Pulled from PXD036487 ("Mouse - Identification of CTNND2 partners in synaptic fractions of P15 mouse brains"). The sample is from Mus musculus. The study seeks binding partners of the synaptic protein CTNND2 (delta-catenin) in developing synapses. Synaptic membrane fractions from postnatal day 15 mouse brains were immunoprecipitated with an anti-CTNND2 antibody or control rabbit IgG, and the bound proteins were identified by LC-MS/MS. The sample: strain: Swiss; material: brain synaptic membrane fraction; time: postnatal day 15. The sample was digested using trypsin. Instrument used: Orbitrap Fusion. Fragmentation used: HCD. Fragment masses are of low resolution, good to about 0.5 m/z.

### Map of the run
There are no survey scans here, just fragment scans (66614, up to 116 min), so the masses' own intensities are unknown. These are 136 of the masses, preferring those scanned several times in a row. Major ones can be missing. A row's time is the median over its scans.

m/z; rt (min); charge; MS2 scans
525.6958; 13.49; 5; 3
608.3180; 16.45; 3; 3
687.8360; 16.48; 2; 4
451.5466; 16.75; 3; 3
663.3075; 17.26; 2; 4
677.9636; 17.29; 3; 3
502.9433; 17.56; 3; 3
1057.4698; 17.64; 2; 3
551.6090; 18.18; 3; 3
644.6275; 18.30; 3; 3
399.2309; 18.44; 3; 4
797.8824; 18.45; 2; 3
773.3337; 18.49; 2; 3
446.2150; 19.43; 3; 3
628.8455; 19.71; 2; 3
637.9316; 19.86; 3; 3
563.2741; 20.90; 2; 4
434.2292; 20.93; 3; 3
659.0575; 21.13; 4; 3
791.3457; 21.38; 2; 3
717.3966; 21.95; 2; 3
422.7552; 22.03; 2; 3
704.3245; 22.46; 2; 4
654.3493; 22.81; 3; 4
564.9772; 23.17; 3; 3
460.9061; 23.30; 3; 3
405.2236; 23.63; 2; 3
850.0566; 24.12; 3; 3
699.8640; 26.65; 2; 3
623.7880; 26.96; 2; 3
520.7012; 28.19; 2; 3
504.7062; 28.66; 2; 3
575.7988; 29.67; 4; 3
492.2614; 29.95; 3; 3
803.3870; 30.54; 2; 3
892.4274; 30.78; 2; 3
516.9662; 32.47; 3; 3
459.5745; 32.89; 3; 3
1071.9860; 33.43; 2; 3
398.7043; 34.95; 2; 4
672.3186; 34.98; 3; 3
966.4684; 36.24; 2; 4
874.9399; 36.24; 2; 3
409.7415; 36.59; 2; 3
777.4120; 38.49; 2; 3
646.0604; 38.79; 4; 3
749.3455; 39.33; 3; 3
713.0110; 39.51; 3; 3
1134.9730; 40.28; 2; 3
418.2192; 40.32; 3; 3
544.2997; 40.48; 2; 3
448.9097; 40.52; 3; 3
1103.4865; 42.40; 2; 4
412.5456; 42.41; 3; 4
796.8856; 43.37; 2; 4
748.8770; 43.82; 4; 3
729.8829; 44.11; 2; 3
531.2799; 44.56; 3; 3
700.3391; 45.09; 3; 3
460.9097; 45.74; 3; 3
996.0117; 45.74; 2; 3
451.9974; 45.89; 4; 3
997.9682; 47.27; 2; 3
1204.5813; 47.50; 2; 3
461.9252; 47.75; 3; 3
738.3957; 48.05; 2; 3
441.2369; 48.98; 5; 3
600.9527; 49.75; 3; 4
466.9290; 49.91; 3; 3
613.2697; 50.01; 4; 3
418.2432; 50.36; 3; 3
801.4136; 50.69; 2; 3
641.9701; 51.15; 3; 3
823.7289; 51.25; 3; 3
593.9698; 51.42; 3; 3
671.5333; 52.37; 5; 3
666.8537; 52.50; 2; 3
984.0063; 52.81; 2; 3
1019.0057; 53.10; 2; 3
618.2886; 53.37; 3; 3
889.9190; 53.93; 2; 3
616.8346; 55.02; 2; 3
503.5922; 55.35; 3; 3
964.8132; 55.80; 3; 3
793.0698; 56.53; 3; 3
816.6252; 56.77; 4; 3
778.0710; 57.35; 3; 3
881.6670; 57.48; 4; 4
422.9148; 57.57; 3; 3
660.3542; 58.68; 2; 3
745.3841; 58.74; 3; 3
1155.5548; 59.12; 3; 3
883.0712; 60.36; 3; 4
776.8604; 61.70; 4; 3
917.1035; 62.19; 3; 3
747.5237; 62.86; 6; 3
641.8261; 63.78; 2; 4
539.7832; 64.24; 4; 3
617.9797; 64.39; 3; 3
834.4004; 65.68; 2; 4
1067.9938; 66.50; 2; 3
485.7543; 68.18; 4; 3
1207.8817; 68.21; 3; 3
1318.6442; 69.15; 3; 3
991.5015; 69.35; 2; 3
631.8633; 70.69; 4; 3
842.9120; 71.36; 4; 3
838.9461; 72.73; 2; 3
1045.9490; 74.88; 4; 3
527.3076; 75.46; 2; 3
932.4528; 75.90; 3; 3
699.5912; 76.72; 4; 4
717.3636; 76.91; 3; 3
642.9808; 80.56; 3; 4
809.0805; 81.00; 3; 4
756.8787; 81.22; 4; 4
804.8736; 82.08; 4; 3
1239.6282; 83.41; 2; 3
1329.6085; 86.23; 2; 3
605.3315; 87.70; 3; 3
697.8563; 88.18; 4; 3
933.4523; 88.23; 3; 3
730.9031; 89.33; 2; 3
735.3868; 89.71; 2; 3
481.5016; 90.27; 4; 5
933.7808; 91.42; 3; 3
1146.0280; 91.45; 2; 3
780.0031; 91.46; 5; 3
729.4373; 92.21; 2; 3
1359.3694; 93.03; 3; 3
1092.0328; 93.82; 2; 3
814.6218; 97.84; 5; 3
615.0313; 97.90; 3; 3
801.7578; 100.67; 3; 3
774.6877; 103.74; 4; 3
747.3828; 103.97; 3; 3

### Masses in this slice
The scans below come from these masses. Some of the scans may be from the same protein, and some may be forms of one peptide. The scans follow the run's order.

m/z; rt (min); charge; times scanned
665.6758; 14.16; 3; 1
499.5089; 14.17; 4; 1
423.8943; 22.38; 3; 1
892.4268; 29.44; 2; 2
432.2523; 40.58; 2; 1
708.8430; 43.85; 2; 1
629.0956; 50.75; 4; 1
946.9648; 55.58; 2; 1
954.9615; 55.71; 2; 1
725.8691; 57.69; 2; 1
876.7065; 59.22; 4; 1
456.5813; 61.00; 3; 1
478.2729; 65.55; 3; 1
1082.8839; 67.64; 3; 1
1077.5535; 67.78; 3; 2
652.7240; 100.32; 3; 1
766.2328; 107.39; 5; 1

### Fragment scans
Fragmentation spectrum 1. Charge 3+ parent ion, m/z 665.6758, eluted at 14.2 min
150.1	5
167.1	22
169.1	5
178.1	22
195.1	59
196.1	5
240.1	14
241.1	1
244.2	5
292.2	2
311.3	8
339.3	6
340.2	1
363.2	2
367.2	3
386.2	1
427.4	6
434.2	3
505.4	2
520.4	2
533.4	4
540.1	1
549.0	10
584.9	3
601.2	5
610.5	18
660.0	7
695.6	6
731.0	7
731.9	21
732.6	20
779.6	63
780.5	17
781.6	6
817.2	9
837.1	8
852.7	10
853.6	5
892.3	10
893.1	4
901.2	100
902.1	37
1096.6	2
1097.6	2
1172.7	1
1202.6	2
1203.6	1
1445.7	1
Top candidate: GHPAAVPGPDVPRDRNDPK
Conf.: very likely, 90%
Matched peaks: a2 (167.1), b2-NH3 (178.1), b2 (195.1), y2 (244.2), b3 (292.2), b4 (363.2), b5 (434.2), b6 (533.4), y9^2+ (549.0), b17^3+ (584.9), y17^3+ (601.2), precursor-H2O^3+ (660.0), y13^2+ (731.9), y15^2+ (817.2), y16^2+ (852.7), y17-H2O^2+ (892.3), y17^2+ (901.2), y9 (1096.6), y9 M+1 (1097.6)

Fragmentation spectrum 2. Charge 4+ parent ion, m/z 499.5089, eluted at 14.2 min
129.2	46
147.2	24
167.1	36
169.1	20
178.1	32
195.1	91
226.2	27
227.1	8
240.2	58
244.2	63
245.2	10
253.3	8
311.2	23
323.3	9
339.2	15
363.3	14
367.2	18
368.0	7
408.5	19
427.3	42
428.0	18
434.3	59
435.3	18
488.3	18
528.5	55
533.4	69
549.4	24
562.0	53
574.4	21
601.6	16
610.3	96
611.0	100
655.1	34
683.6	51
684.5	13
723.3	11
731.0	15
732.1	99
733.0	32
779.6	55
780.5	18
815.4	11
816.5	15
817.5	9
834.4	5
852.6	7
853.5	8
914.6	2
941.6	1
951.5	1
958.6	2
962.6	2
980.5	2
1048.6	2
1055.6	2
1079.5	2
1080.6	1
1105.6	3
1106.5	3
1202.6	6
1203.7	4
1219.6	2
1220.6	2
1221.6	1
Same neutral mass as scan 1, in a different charge state and at about the same time. Shared peaks include scan 1's b2, b4, b5, b6, y2, y13^2+ and y16^2+.
Top candidate: GHPAAVPGPDVPRDRNDPK
Conf.: near certain, 99%
Matched peaks: y1-H2O (129.2), y1 (147.2), a2 (167.1), b2 (195.1), y2-H2O (226.2), y2 (244.2), b4 (363.3), b5 (434.3), b5 M+1 (435.3), y13^3+ (488.3), b6 (533.4), y11^2+ (655.1), y12^2+ (683.6), y13^2+ (732.1), y16^2+ (852.6)

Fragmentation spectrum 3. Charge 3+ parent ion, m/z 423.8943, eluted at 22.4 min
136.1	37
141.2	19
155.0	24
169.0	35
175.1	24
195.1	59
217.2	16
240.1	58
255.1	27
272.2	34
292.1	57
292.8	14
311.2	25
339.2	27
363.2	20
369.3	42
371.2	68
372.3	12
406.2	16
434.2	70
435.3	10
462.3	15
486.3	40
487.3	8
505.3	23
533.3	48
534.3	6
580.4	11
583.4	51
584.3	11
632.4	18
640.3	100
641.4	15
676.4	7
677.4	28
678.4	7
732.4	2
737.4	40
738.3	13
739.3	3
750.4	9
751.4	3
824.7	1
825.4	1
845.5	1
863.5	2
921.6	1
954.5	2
Compared with scan 1, this peptide measures about 725.34 Da lighter. Shared peaks include scan 1's b2, b3, b4, b5 and b6. Shifted by that mass, divided by the ion's charge: that scan's y9 to 371.2 (y3 here), y13^2+ to 369.3 (y7^2+ here).
Top candidate: GHPAAVPGPDVPR
Conf.: near certain, 99%
Matched peaks: y1 (175.1), b2 (195.1), y2-NH3 (255.1), y2 (272.2), b3 (292.1), b4 (363.2), y7^2+ (369.3), y3 (371.2), y3 M+1 (372.3), a5 (406.2), b5 (434.2), b5 M+1 (435.3), y4 (486.3), y4 M+1 (487.3), b6 (533.3), b6 M+1 (534.3), y5 (583.4), y5 M+1 (584.3), y6 (640.3), y6 M+1 (641.4), y7 (737.4), y7 M+1 (738.3)

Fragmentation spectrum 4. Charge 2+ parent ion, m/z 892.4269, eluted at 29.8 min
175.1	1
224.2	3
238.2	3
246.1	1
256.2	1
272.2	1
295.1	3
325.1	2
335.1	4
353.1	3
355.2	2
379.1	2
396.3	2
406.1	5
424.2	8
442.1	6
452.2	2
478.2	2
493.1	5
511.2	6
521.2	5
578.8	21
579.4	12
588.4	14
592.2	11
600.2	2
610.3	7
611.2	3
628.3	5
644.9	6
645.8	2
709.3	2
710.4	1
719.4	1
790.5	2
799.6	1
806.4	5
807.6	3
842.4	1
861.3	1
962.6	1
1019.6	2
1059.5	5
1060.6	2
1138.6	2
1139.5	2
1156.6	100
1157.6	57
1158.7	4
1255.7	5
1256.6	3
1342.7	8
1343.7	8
Top candidate: EGPSASVPPTASEGSSAPR
Conf.: near certain, 99%
Matched peaks: y1 (175.1), a3 (256.2), y2 (272.2), b4-H2O (353.1), b5-H2O (424.2), b5 (442.1), b6-H2O (511.2), y12^2+ (578.8), a7 (600.2), b7-H2O (610.3), b7-H2O M+1 (611.2), b7 (628.3), y8 (790.5), y11 (1059.5), y11 M+1 (1060.6), y12-H2O (1138.6), y12 (1156.6), y12 M+1 (1157.6), y13 (1255.7), y13 M+1 (1256.6), y14 (1342.7), y14 M+1 (1343.7)

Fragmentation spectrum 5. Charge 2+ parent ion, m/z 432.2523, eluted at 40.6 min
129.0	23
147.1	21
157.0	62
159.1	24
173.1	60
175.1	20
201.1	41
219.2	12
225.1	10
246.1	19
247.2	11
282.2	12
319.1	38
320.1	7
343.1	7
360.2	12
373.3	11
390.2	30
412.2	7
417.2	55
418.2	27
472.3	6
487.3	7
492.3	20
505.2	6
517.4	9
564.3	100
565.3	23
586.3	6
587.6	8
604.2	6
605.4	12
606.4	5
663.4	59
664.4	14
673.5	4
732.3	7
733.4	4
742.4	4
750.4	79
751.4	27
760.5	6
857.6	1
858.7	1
Top candidate: LSVFGNVK
Conf.: near certain, 99%
Matched peaks: y1-H2O (129.0), y1 (147.1), a2 (173.1), b2 (201.1), y2 (246.1), b3-H2O (282.2), y3-NH3 (343.1), y3 (360.2), y4 (417.2), b5-NH3 (487.3), y5 (564.3), y5 M+1 (565.3), y6 (663.4), y6 M+1 (664.4), y7-H2O (732.3), y7 (750.4), y7 M+1 (751.4)

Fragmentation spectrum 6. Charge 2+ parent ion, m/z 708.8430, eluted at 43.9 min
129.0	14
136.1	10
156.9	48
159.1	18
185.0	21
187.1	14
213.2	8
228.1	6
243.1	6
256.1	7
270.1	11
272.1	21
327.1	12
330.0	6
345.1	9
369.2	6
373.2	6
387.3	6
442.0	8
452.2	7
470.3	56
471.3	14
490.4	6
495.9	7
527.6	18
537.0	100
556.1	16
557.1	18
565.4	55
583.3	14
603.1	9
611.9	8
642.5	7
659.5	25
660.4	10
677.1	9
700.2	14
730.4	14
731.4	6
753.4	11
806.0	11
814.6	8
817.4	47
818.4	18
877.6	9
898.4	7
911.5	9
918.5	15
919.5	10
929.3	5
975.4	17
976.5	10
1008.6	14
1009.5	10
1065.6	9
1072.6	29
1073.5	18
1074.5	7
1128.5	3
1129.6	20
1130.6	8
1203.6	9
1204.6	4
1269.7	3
Top candidate: ASEGPGTSM(ox)LPTPR
Conf.: near certain, 99%
Matched peaks: b2 (159.1), b3-H2O (270.1), y2 (272.1), b4-H2O (327.1), b4 (345.1), y3 (373.2), y4-H2O (452.2), y4 (470.3), y4 M+1 (471.3), y10^2+ (537.0), y11^2+ (565.4), y5 (583.3), precursor-H2O^2+ (700.2), y6 (730.4), y6 M+1 (731.4), y7 (817.4), y7 M+1 (818.4), y8 (918.5), y8 M+1 (919.5), b10-H2O (929.3), y9 (975.4), y9 M+1 (976.5), y10 (1072.6), y10 M+1 (1073.5), b12-NH3 (1128.5), y11 (1129.6), y11 M+1 (1130.6)

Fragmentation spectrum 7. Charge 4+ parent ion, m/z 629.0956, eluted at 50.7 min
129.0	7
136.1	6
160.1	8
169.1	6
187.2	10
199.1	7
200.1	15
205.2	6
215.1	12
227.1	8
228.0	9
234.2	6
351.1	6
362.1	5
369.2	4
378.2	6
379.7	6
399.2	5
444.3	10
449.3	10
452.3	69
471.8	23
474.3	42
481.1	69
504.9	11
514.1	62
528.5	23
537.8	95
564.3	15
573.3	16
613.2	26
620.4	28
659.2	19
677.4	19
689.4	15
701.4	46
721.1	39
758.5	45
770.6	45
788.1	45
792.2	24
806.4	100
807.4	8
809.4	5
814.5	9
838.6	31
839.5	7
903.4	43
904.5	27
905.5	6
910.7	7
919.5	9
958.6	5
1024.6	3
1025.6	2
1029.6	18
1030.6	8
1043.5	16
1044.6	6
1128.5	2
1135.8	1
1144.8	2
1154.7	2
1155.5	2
Top candidate: VARPFRRPLFAEVAPELDASGSK
Conf.: very likely, 90%
Matched peaks: y2 (234.2), y4 (378.2), y5 (449.3), y9^2+ (452.3), b12^3+ (481.1), b13^3+ (514.1), y11-H2O^2+ (528.5), y6 (564.3), b16^3+ (613.2), y7 (677.4), b18^3+ (689.4), b12^2+ (721.1), b13^2+ (770.6), y8 (806.4), y8 M+1 (807.4), y9 (903.4), y9 M+1 (904.5), b16^2+ (919.5)

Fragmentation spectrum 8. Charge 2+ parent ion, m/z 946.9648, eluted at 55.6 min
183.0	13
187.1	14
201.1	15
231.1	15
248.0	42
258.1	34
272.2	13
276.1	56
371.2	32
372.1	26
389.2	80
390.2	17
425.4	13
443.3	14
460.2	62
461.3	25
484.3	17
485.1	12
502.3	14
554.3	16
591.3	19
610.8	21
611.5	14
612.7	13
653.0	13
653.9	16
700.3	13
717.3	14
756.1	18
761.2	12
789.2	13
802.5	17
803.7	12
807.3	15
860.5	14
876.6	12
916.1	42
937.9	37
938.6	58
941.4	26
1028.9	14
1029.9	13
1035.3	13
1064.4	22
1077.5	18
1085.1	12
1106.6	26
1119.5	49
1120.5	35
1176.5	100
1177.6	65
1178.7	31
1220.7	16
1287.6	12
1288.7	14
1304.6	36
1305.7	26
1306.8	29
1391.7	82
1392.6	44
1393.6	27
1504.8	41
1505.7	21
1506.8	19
Top candidate: QFIISQGPNTSEMPTSR
Conf.: near certain, 99%
Matched peaks: b2-H2O (258.1), b2 (276.1), b3-H2O (371.2), b3 (389.2), b3 M+1 (390.2), y4-NH3 (443.3), y4 (460.2), y4 M+1 (461.3), b4-H2O (484.3), b4 (502.3), y5 (591.3), y12^2+ (653.0), b6-NH3 (700.3), b6 (717.3), y7 (807.3), precursor-H2O^2+ (937.9), y10 (1119.5), y10 M+1 (1120.5), y11 (1176.5), y11 M+1 (1177.6), y12-NH3 (1287.6), y12 (1304.6), y12 M+1 (1305.7), y13 (1391.7), y13 M+1 (1392.6), y14 (1504.8), y14 M+1 (1505.7)

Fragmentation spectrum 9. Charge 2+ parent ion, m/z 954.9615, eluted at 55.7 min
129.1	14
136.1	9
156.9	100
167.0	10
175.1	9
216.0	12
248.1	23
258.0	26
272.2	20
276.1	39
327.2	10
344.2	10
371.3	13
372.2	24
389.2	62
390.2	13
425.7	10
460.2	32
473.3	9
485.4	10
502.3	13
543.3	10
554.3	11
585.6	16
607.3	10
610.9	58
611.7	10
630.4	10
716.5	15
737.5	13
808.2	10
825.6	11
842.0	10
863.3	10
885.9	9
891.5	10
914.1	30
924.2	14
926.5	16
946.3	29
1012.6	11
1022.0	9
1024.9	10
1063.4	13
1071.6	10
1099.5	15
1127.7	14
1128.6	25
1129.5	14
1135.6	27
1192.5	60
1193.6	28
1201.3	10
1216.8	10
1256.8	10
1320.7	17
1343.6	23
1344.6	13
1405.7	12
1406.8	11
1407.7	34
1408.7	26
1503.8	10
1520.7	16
Relative to scan 8, this peptide measures about 15.99 Da heavier. Recurring here: scan 8's b2, b3, b4 and y4. Shifted by that mass: that scan's y5 to 607.3, y10 to 1135.6, y11 to 1192.5, y12 to 1320.7, y13 to 1407.7.
Top candidate: QFIISQGPNTSEM(ox)PTSR
Conf.: near certain, 99%
Matched peaks: y1 (175.1), a2 (248.1), b2 (276.1), b3-H2O (371.3), b3-NH3 (372.2), b3 (389.2), b3 M+1 (390.2), y4 (460.2), b4-NH3 (485.4), b4 (502.3), y5 (607.3), y10 (1135.6), y11 (1192.5), y11 M+1 (1193.6), y12 (1320.7), y13 (1407.7), y13 M+1 (1408.7), y14 (1520.7)

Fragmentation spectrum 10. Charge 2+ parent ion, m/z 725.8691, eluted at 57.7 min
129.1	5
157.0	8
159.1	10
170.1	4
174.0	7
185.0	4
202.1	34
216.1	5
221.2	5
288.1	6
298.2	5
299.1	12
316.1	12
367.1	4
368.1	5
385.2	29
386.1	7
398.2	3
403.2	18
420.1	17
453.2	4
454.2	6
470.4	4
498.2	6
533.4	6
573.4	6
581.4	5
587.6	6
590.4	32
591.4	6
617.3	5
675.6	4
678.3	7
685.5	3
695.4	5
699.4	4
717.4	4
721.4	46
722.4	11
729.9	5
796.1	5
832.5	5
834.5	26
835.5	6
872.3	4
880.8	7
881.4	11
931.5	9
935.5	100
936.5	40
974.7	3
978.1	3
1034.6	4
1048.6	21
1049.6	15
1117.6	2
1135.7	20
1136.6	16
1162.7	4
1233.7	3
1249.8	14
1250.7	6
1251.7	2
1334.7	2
Top candidate: NSNSITIMGLGTSR
Conf.: near certain, 99%
Matched peaks: y1-H2O (157.0), b2-NH3 (185.0), b2 (202.1), a3 (288.1), b3-H2O (298.2), b3-NH3 (299.1), b3 (316.1), b4-H2O (385.2), b4 (403.2), y4 (420.1), b5-H2O (498.2), y5 (533.4), y6-NH3 (573.4), y6 (590.4), y6 M+1 (591.4), b6 (617.3), y7 (721.4), y7 M+1 (722.4), y8 (834.5), y8 M+1 (835.5), y9 (935.5), y9 M+1 (936.5), y10 (1048.6), y10 M+1 (1049.6), y11-H2O (1117.6), y11 (1135.7), y11 M+1 (1136.6), y12 (1249.8), y12 M+1 (1250.7)

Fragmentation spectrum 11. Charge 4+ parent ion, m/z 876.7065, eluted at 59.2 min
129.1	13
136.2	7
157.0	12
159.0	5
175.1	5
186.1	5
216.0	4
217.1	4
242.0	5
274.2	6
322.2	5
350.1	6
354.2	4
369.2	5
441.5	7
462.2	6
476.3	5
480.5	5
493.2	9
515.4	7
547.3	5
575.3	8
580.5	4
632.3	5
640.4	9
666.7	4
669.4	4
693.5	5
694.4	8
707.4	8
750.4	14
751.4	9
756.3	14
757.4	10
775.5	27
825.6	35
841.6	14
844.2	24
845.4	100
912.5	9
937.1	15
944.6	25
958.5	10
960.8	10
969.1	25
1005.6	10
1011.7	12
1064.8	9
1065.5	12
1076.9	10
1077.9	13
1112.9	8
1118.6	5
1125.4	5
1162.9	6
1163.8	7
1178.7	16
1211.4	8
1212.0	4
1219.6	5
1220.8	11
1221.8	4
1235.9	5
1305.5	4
Top candidate: no peptide assigned

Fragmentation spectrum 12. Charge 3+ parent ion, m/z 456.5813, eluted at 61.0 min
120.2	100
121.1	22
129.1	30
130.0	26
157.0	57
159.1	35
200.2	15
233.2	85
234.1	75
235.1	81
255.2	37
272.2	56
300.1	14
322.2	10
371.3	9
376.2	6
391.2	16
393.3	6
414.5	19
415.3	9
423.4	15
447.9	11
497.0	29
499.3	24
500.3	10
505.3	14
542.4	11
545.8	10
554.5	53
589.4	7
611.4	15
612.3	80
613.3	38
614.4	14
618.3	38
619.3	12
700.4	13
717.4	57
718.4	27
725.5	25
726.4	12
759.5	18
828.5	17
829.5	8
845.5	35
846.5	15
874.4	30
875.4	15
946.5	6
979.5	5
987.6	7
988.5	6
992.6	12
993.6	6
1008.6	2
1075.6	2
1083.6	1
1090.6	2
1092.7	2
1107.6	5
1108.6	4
Top candidate: FLDFQVLRDSK
Conf.: near certain, 99%
Matched peaks: immonium F (120.2), y1-H2O (129.1), a2 (233.2), b3 (376.2), y7-H2O^2+ (414.5), y7^2+ or b7-H2O^2+ (423.4), y8^2+ (497.0), y4 (505.3), y9^2+ (554.5), y5 (618.3), y5 M+1 (619.3), y6-NH3 (700.4), y6 (717.4), y6 M+1 (718.4), y7-NH3 (828.5), y7-NH3 M+1 (829.5), y7 (845.5), y7 M+1 (846.5), y8 (992.6), y8 M+1 (993.6), y9 (1107.6), y9 M+1 (1108.6)

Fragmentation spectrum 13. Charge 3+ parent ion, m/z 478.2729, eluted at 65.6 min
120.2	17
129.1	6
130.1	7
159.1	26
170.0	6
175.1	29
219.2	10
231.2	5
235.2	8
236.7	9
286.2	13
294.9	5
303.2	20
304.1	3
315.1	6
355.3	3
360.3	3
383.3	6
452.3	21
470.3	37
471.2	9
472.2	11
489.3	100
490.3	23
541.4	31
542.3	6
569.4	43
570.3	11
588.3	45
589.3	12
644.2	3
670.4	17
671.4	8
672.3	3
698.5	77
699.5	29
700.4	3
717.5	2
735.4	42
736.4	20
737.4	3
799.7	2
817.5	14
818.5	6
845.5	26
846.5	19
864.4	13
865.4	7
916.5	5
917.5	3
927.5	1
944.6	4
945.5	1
Top candidate: RLLSVEFVWQR
Conf.: near certain, 99%
Matched peaks: immonium F (120.2), a1 (129.1), immonium W (159.1), y1 (175.1), y2-NH3 (286.2), y2 (303.2), a3 (355.3), b3 (383.3), b4-H2O (452.3), b4 (470.3), y3 (489.3), y3 M+1 (490.3), b5 (569.4), y4 (588.3), y4 M+1 (589.3), b6 (698.5), b6 M+1 (699.5), y5 (735.4), y5 M+1 (736.4), b7 (845.5), y6 (864.4), y6 M+1 (865.4), b8-NH3 (927.5), b8 (944.6)

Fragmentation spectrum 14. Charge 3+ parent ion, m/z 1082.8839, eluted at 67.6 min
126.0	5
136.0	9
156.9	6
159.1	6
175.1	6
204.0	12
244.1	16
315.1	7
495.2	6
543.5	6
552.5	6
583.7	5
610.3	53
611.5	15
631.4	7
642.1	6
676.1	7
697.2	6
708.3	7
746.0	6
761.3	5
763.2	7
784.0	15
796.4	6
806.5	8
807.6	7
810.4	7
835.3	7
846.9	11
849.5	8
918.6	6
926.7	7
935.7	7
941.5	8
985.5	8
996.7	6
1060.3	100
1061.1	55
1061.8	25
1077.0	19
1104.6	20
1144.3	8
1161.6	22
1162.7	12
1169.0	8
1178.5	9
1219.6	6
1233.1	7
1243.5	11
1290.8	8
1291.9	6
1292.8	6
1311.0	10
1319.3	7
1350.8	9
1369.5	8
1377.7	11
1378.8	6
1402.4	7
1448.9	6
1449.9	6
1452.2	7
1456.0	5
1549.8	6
Top candidate: GASRPPAVSAGLNTAM(ox)SITASEGPNSPVPPTAPK
Conf.: very likely, 90%
Matched peaks: y2 (244.1), y3 (315.1), y6 (610.3), y6 M+1 (611.5), b15^2+ (676.1), b17-H2O^2+ (784.0), y8 (806.5), b18^2+ (849.5), b20^2+ (935.7), precursor-H2O^3+ (1077.0), y11 (1104.6), y12 (1161.6), y12 M+1 (1162.7), b13 (1178.5), y13 (1290.8), y13 M+1 (1291.9), b28^2+ (1319.3), b15 (1350.8), y14 (1377.7), y14 M+1 (1378.8), y16 (1549.8)

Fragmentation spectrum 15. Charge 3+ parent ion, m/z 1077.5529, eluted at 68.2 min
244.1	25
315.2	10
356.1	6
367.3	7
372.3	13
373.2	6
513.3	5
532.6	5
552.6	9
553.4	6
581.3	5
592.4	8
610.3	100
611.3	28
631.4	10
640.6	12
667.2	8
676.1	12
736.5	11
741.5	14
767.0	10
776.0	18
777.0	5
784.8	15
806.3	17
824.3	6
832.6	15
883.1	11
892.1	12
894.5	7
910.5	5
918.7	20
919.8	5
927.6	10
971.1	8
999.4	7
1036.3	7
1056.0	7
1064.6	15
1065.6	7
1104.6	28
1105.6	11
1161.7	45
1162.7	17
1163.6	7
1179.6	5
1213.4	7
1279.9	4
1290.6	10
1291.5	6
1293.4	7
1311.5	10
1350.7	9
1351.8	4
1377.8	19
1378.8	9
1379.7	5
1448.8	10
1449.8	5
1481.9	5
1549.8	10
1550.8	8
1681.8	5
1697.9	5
Relative to scan 14, this peptide measures about 15.99 Da lighter. Shared peaks include that scan's y2, y3, y6, y11, y12, y13, y14 and y16. Shifted by that mass, divided by the ion's charge: that scan's b20^2+ to 927.6, b28^2+ to 1311.5.
Top candidate: GASRPPAVSAGLNTAMSITASEGPNSPVPPTAPK
Conf.: near certain, 99%
Matched peaks: y2 (244.1), y3 (315.2), b4 (372.3), y5 (513.3), y12^2+ (581.3), y6-H2O (592.4), y6 (610.3), y6 M+1 (611.3), b14^2+ (640.6), b15^2+ (676.1), b8 (736.5), b16^2+ (741.5), b17^2+ (784.8), b19-H2O^2+ (883.1), b19^2+ (892.1), b10 (894.5), b20-H2O^2+ (918.7), b20^2+ (927.6), b21^2+ (971.1), b12 (1064.6), b12 M+1 (1065.6), y11 (1104.6), y11 M+1 (1105.6), y12 (1161.7), y12 M+1 (1162.7), b14 (1279.9), y13 (1290.6), y13 M+1 (1291.5), b28^2+ (1311.5), b15 (1350.7), b15 M+1 (1351.8), y14 (1377.8), y14 M+1 (1378.8), y15 (1448.8), b16 (1481.9), y16 (1549.8), b18 (1681.8)

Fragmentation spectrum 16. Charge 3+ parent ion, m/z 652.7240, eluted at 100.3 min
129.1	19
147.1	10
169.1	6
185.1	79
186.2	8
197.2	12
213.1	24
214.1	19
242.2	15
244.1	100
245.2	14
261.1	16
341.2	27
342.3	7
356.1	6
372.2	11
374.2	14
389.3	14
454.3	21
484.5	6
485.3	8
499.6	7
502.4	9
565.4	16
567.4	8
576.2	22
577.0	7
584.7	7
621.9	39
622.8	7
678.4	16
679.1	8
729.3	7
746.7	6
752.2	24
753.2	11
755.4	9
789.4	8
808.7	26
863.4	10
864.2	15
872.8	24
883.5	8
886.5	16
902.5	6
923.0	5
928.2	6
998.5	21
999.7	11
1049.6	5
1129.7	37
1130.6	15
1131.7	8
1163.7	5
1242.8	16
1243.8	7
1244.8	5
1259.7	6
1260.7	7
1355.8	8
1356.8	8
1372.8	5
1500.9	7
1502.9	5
Top candidate: LVQLFLLMDSTKLPIPK
Conf.: near certain, 99%
Matched peaks: y1-H2O (129.1), y1 (147.1), a2 (185.1), b2 (213.1), y2 (244.1), b3 (341.2), y4 or b4 (454.3), y10^2+ (565.4), y5 (567.4), y11^2+ (621.9), y12^2+ (678.4), y13^2+ or b13^2+ (752.2), y14^2+ (808.7), y15^2+ (872.8), y8 (883.5), y9 (998.5), y9 M+1 (999.7), y10 (1129.7), y10 M+1 (1130.6), y11 (1242.8), y11 M+1 (1243.8), y12 (1355.8), y12 M+1 (1356.8), b12-NH3 (1372.8)

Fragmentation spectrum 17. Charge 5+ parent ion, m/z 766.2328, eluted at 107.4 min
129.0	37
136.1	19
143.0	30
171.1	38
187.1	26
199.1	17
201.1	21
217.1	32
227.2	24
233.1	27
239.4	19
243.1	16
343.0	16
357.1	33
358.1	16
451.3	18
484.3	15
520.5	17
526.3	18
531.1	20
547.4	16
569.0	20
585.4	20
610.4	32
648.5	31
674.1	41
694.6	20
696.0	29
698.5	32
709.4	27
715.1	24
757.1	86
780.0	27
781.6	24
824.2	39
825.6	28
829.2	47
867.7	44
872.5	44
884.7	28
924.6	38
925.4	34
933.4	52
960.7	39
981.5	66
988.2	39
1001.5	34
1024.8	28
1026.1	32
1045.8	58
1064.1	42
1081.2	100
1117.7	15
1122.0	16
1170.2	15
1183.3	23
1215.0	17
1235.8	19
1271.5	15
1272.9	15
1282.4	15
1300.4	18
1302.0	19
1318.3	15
Top candidate: VALTLKPQDPMEQNVAELLQFLLLKDQTKYPIK with an M+2 precursor
Conf.: very likely, 85%
Alternative assignments: other [long shot, 15%]
Matched peaks: immonium Y (136.1), b2 (171.1), y2-NH3 (243.1), y3 (357.1), y4 (520.5), y5 (648.5), y11^2+ (674.1), b17^2+ (933.4), y16^2+ (981.5), y17^2+ (1045.8), y18^2+ (1081.2), y19-H2O^2+ (1122.0)

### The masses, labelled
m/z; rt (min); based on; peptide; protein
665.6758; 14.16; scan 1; GHPAAVPGPDVPRDRNDPK; Magee1
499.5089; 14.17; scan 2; GHPAAVPGPDVPRDRNDPK; Magee1
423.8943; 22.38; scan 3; GHPAAVPGPDVPR; Magee1
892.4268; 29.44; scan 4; EGPSASVPPTASEGSSAPR; Magee1
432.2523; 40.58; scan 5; LSVFGNVK; Magee1
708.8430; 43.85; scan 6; ASEGPGTSM(ox)LPTPR; Magee1
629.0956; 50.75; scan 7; VARPFRRPLFAEVAPELDASGSK; Magee1
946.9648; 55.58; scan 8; QFIISQGPNTSEMPTSR; Magee1
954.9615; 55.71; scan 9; QFIISQGPNTSEM(ox)PTSR; Magee1
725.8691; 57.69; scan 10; NSNSITIMGLGTSR; Magee1
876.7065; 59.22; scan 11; unknown; -
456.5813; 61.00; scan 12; FLDFQVLRDSK; Magee1
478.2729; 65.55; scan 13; RLLSVEFVWQR; Magee1
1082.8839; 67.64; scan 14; GASRPPAVSAGLNTAM(ox)SITASEGPNSPVPPTAPK; Magee1
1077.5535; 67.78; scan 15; GASRPPAVSAGLNTAMSITASEGPNSPVPPTAPK; Magee1
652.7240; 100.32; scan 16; LVQLFLLMDSTKLPIPK; Magee1
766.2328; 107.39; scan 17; VALTLKPQDPMEQNVAELLQFLLLKDQTKYPIK with an M+2 precursor; Magee1

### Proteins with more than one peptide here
- Scans 1, 2, 3, 4, 5, 6, 7, 8, 9, 10, 12, 13, 14, 15, 16 and 17: 13 peptides of Melanoma-associated antigen E1 (Magee1, Q6PCZ4). These scans cover residues 25-43, 50-99, 103-136, 424-481, 586-604, 673-695 and 713-729 of its 918 residues.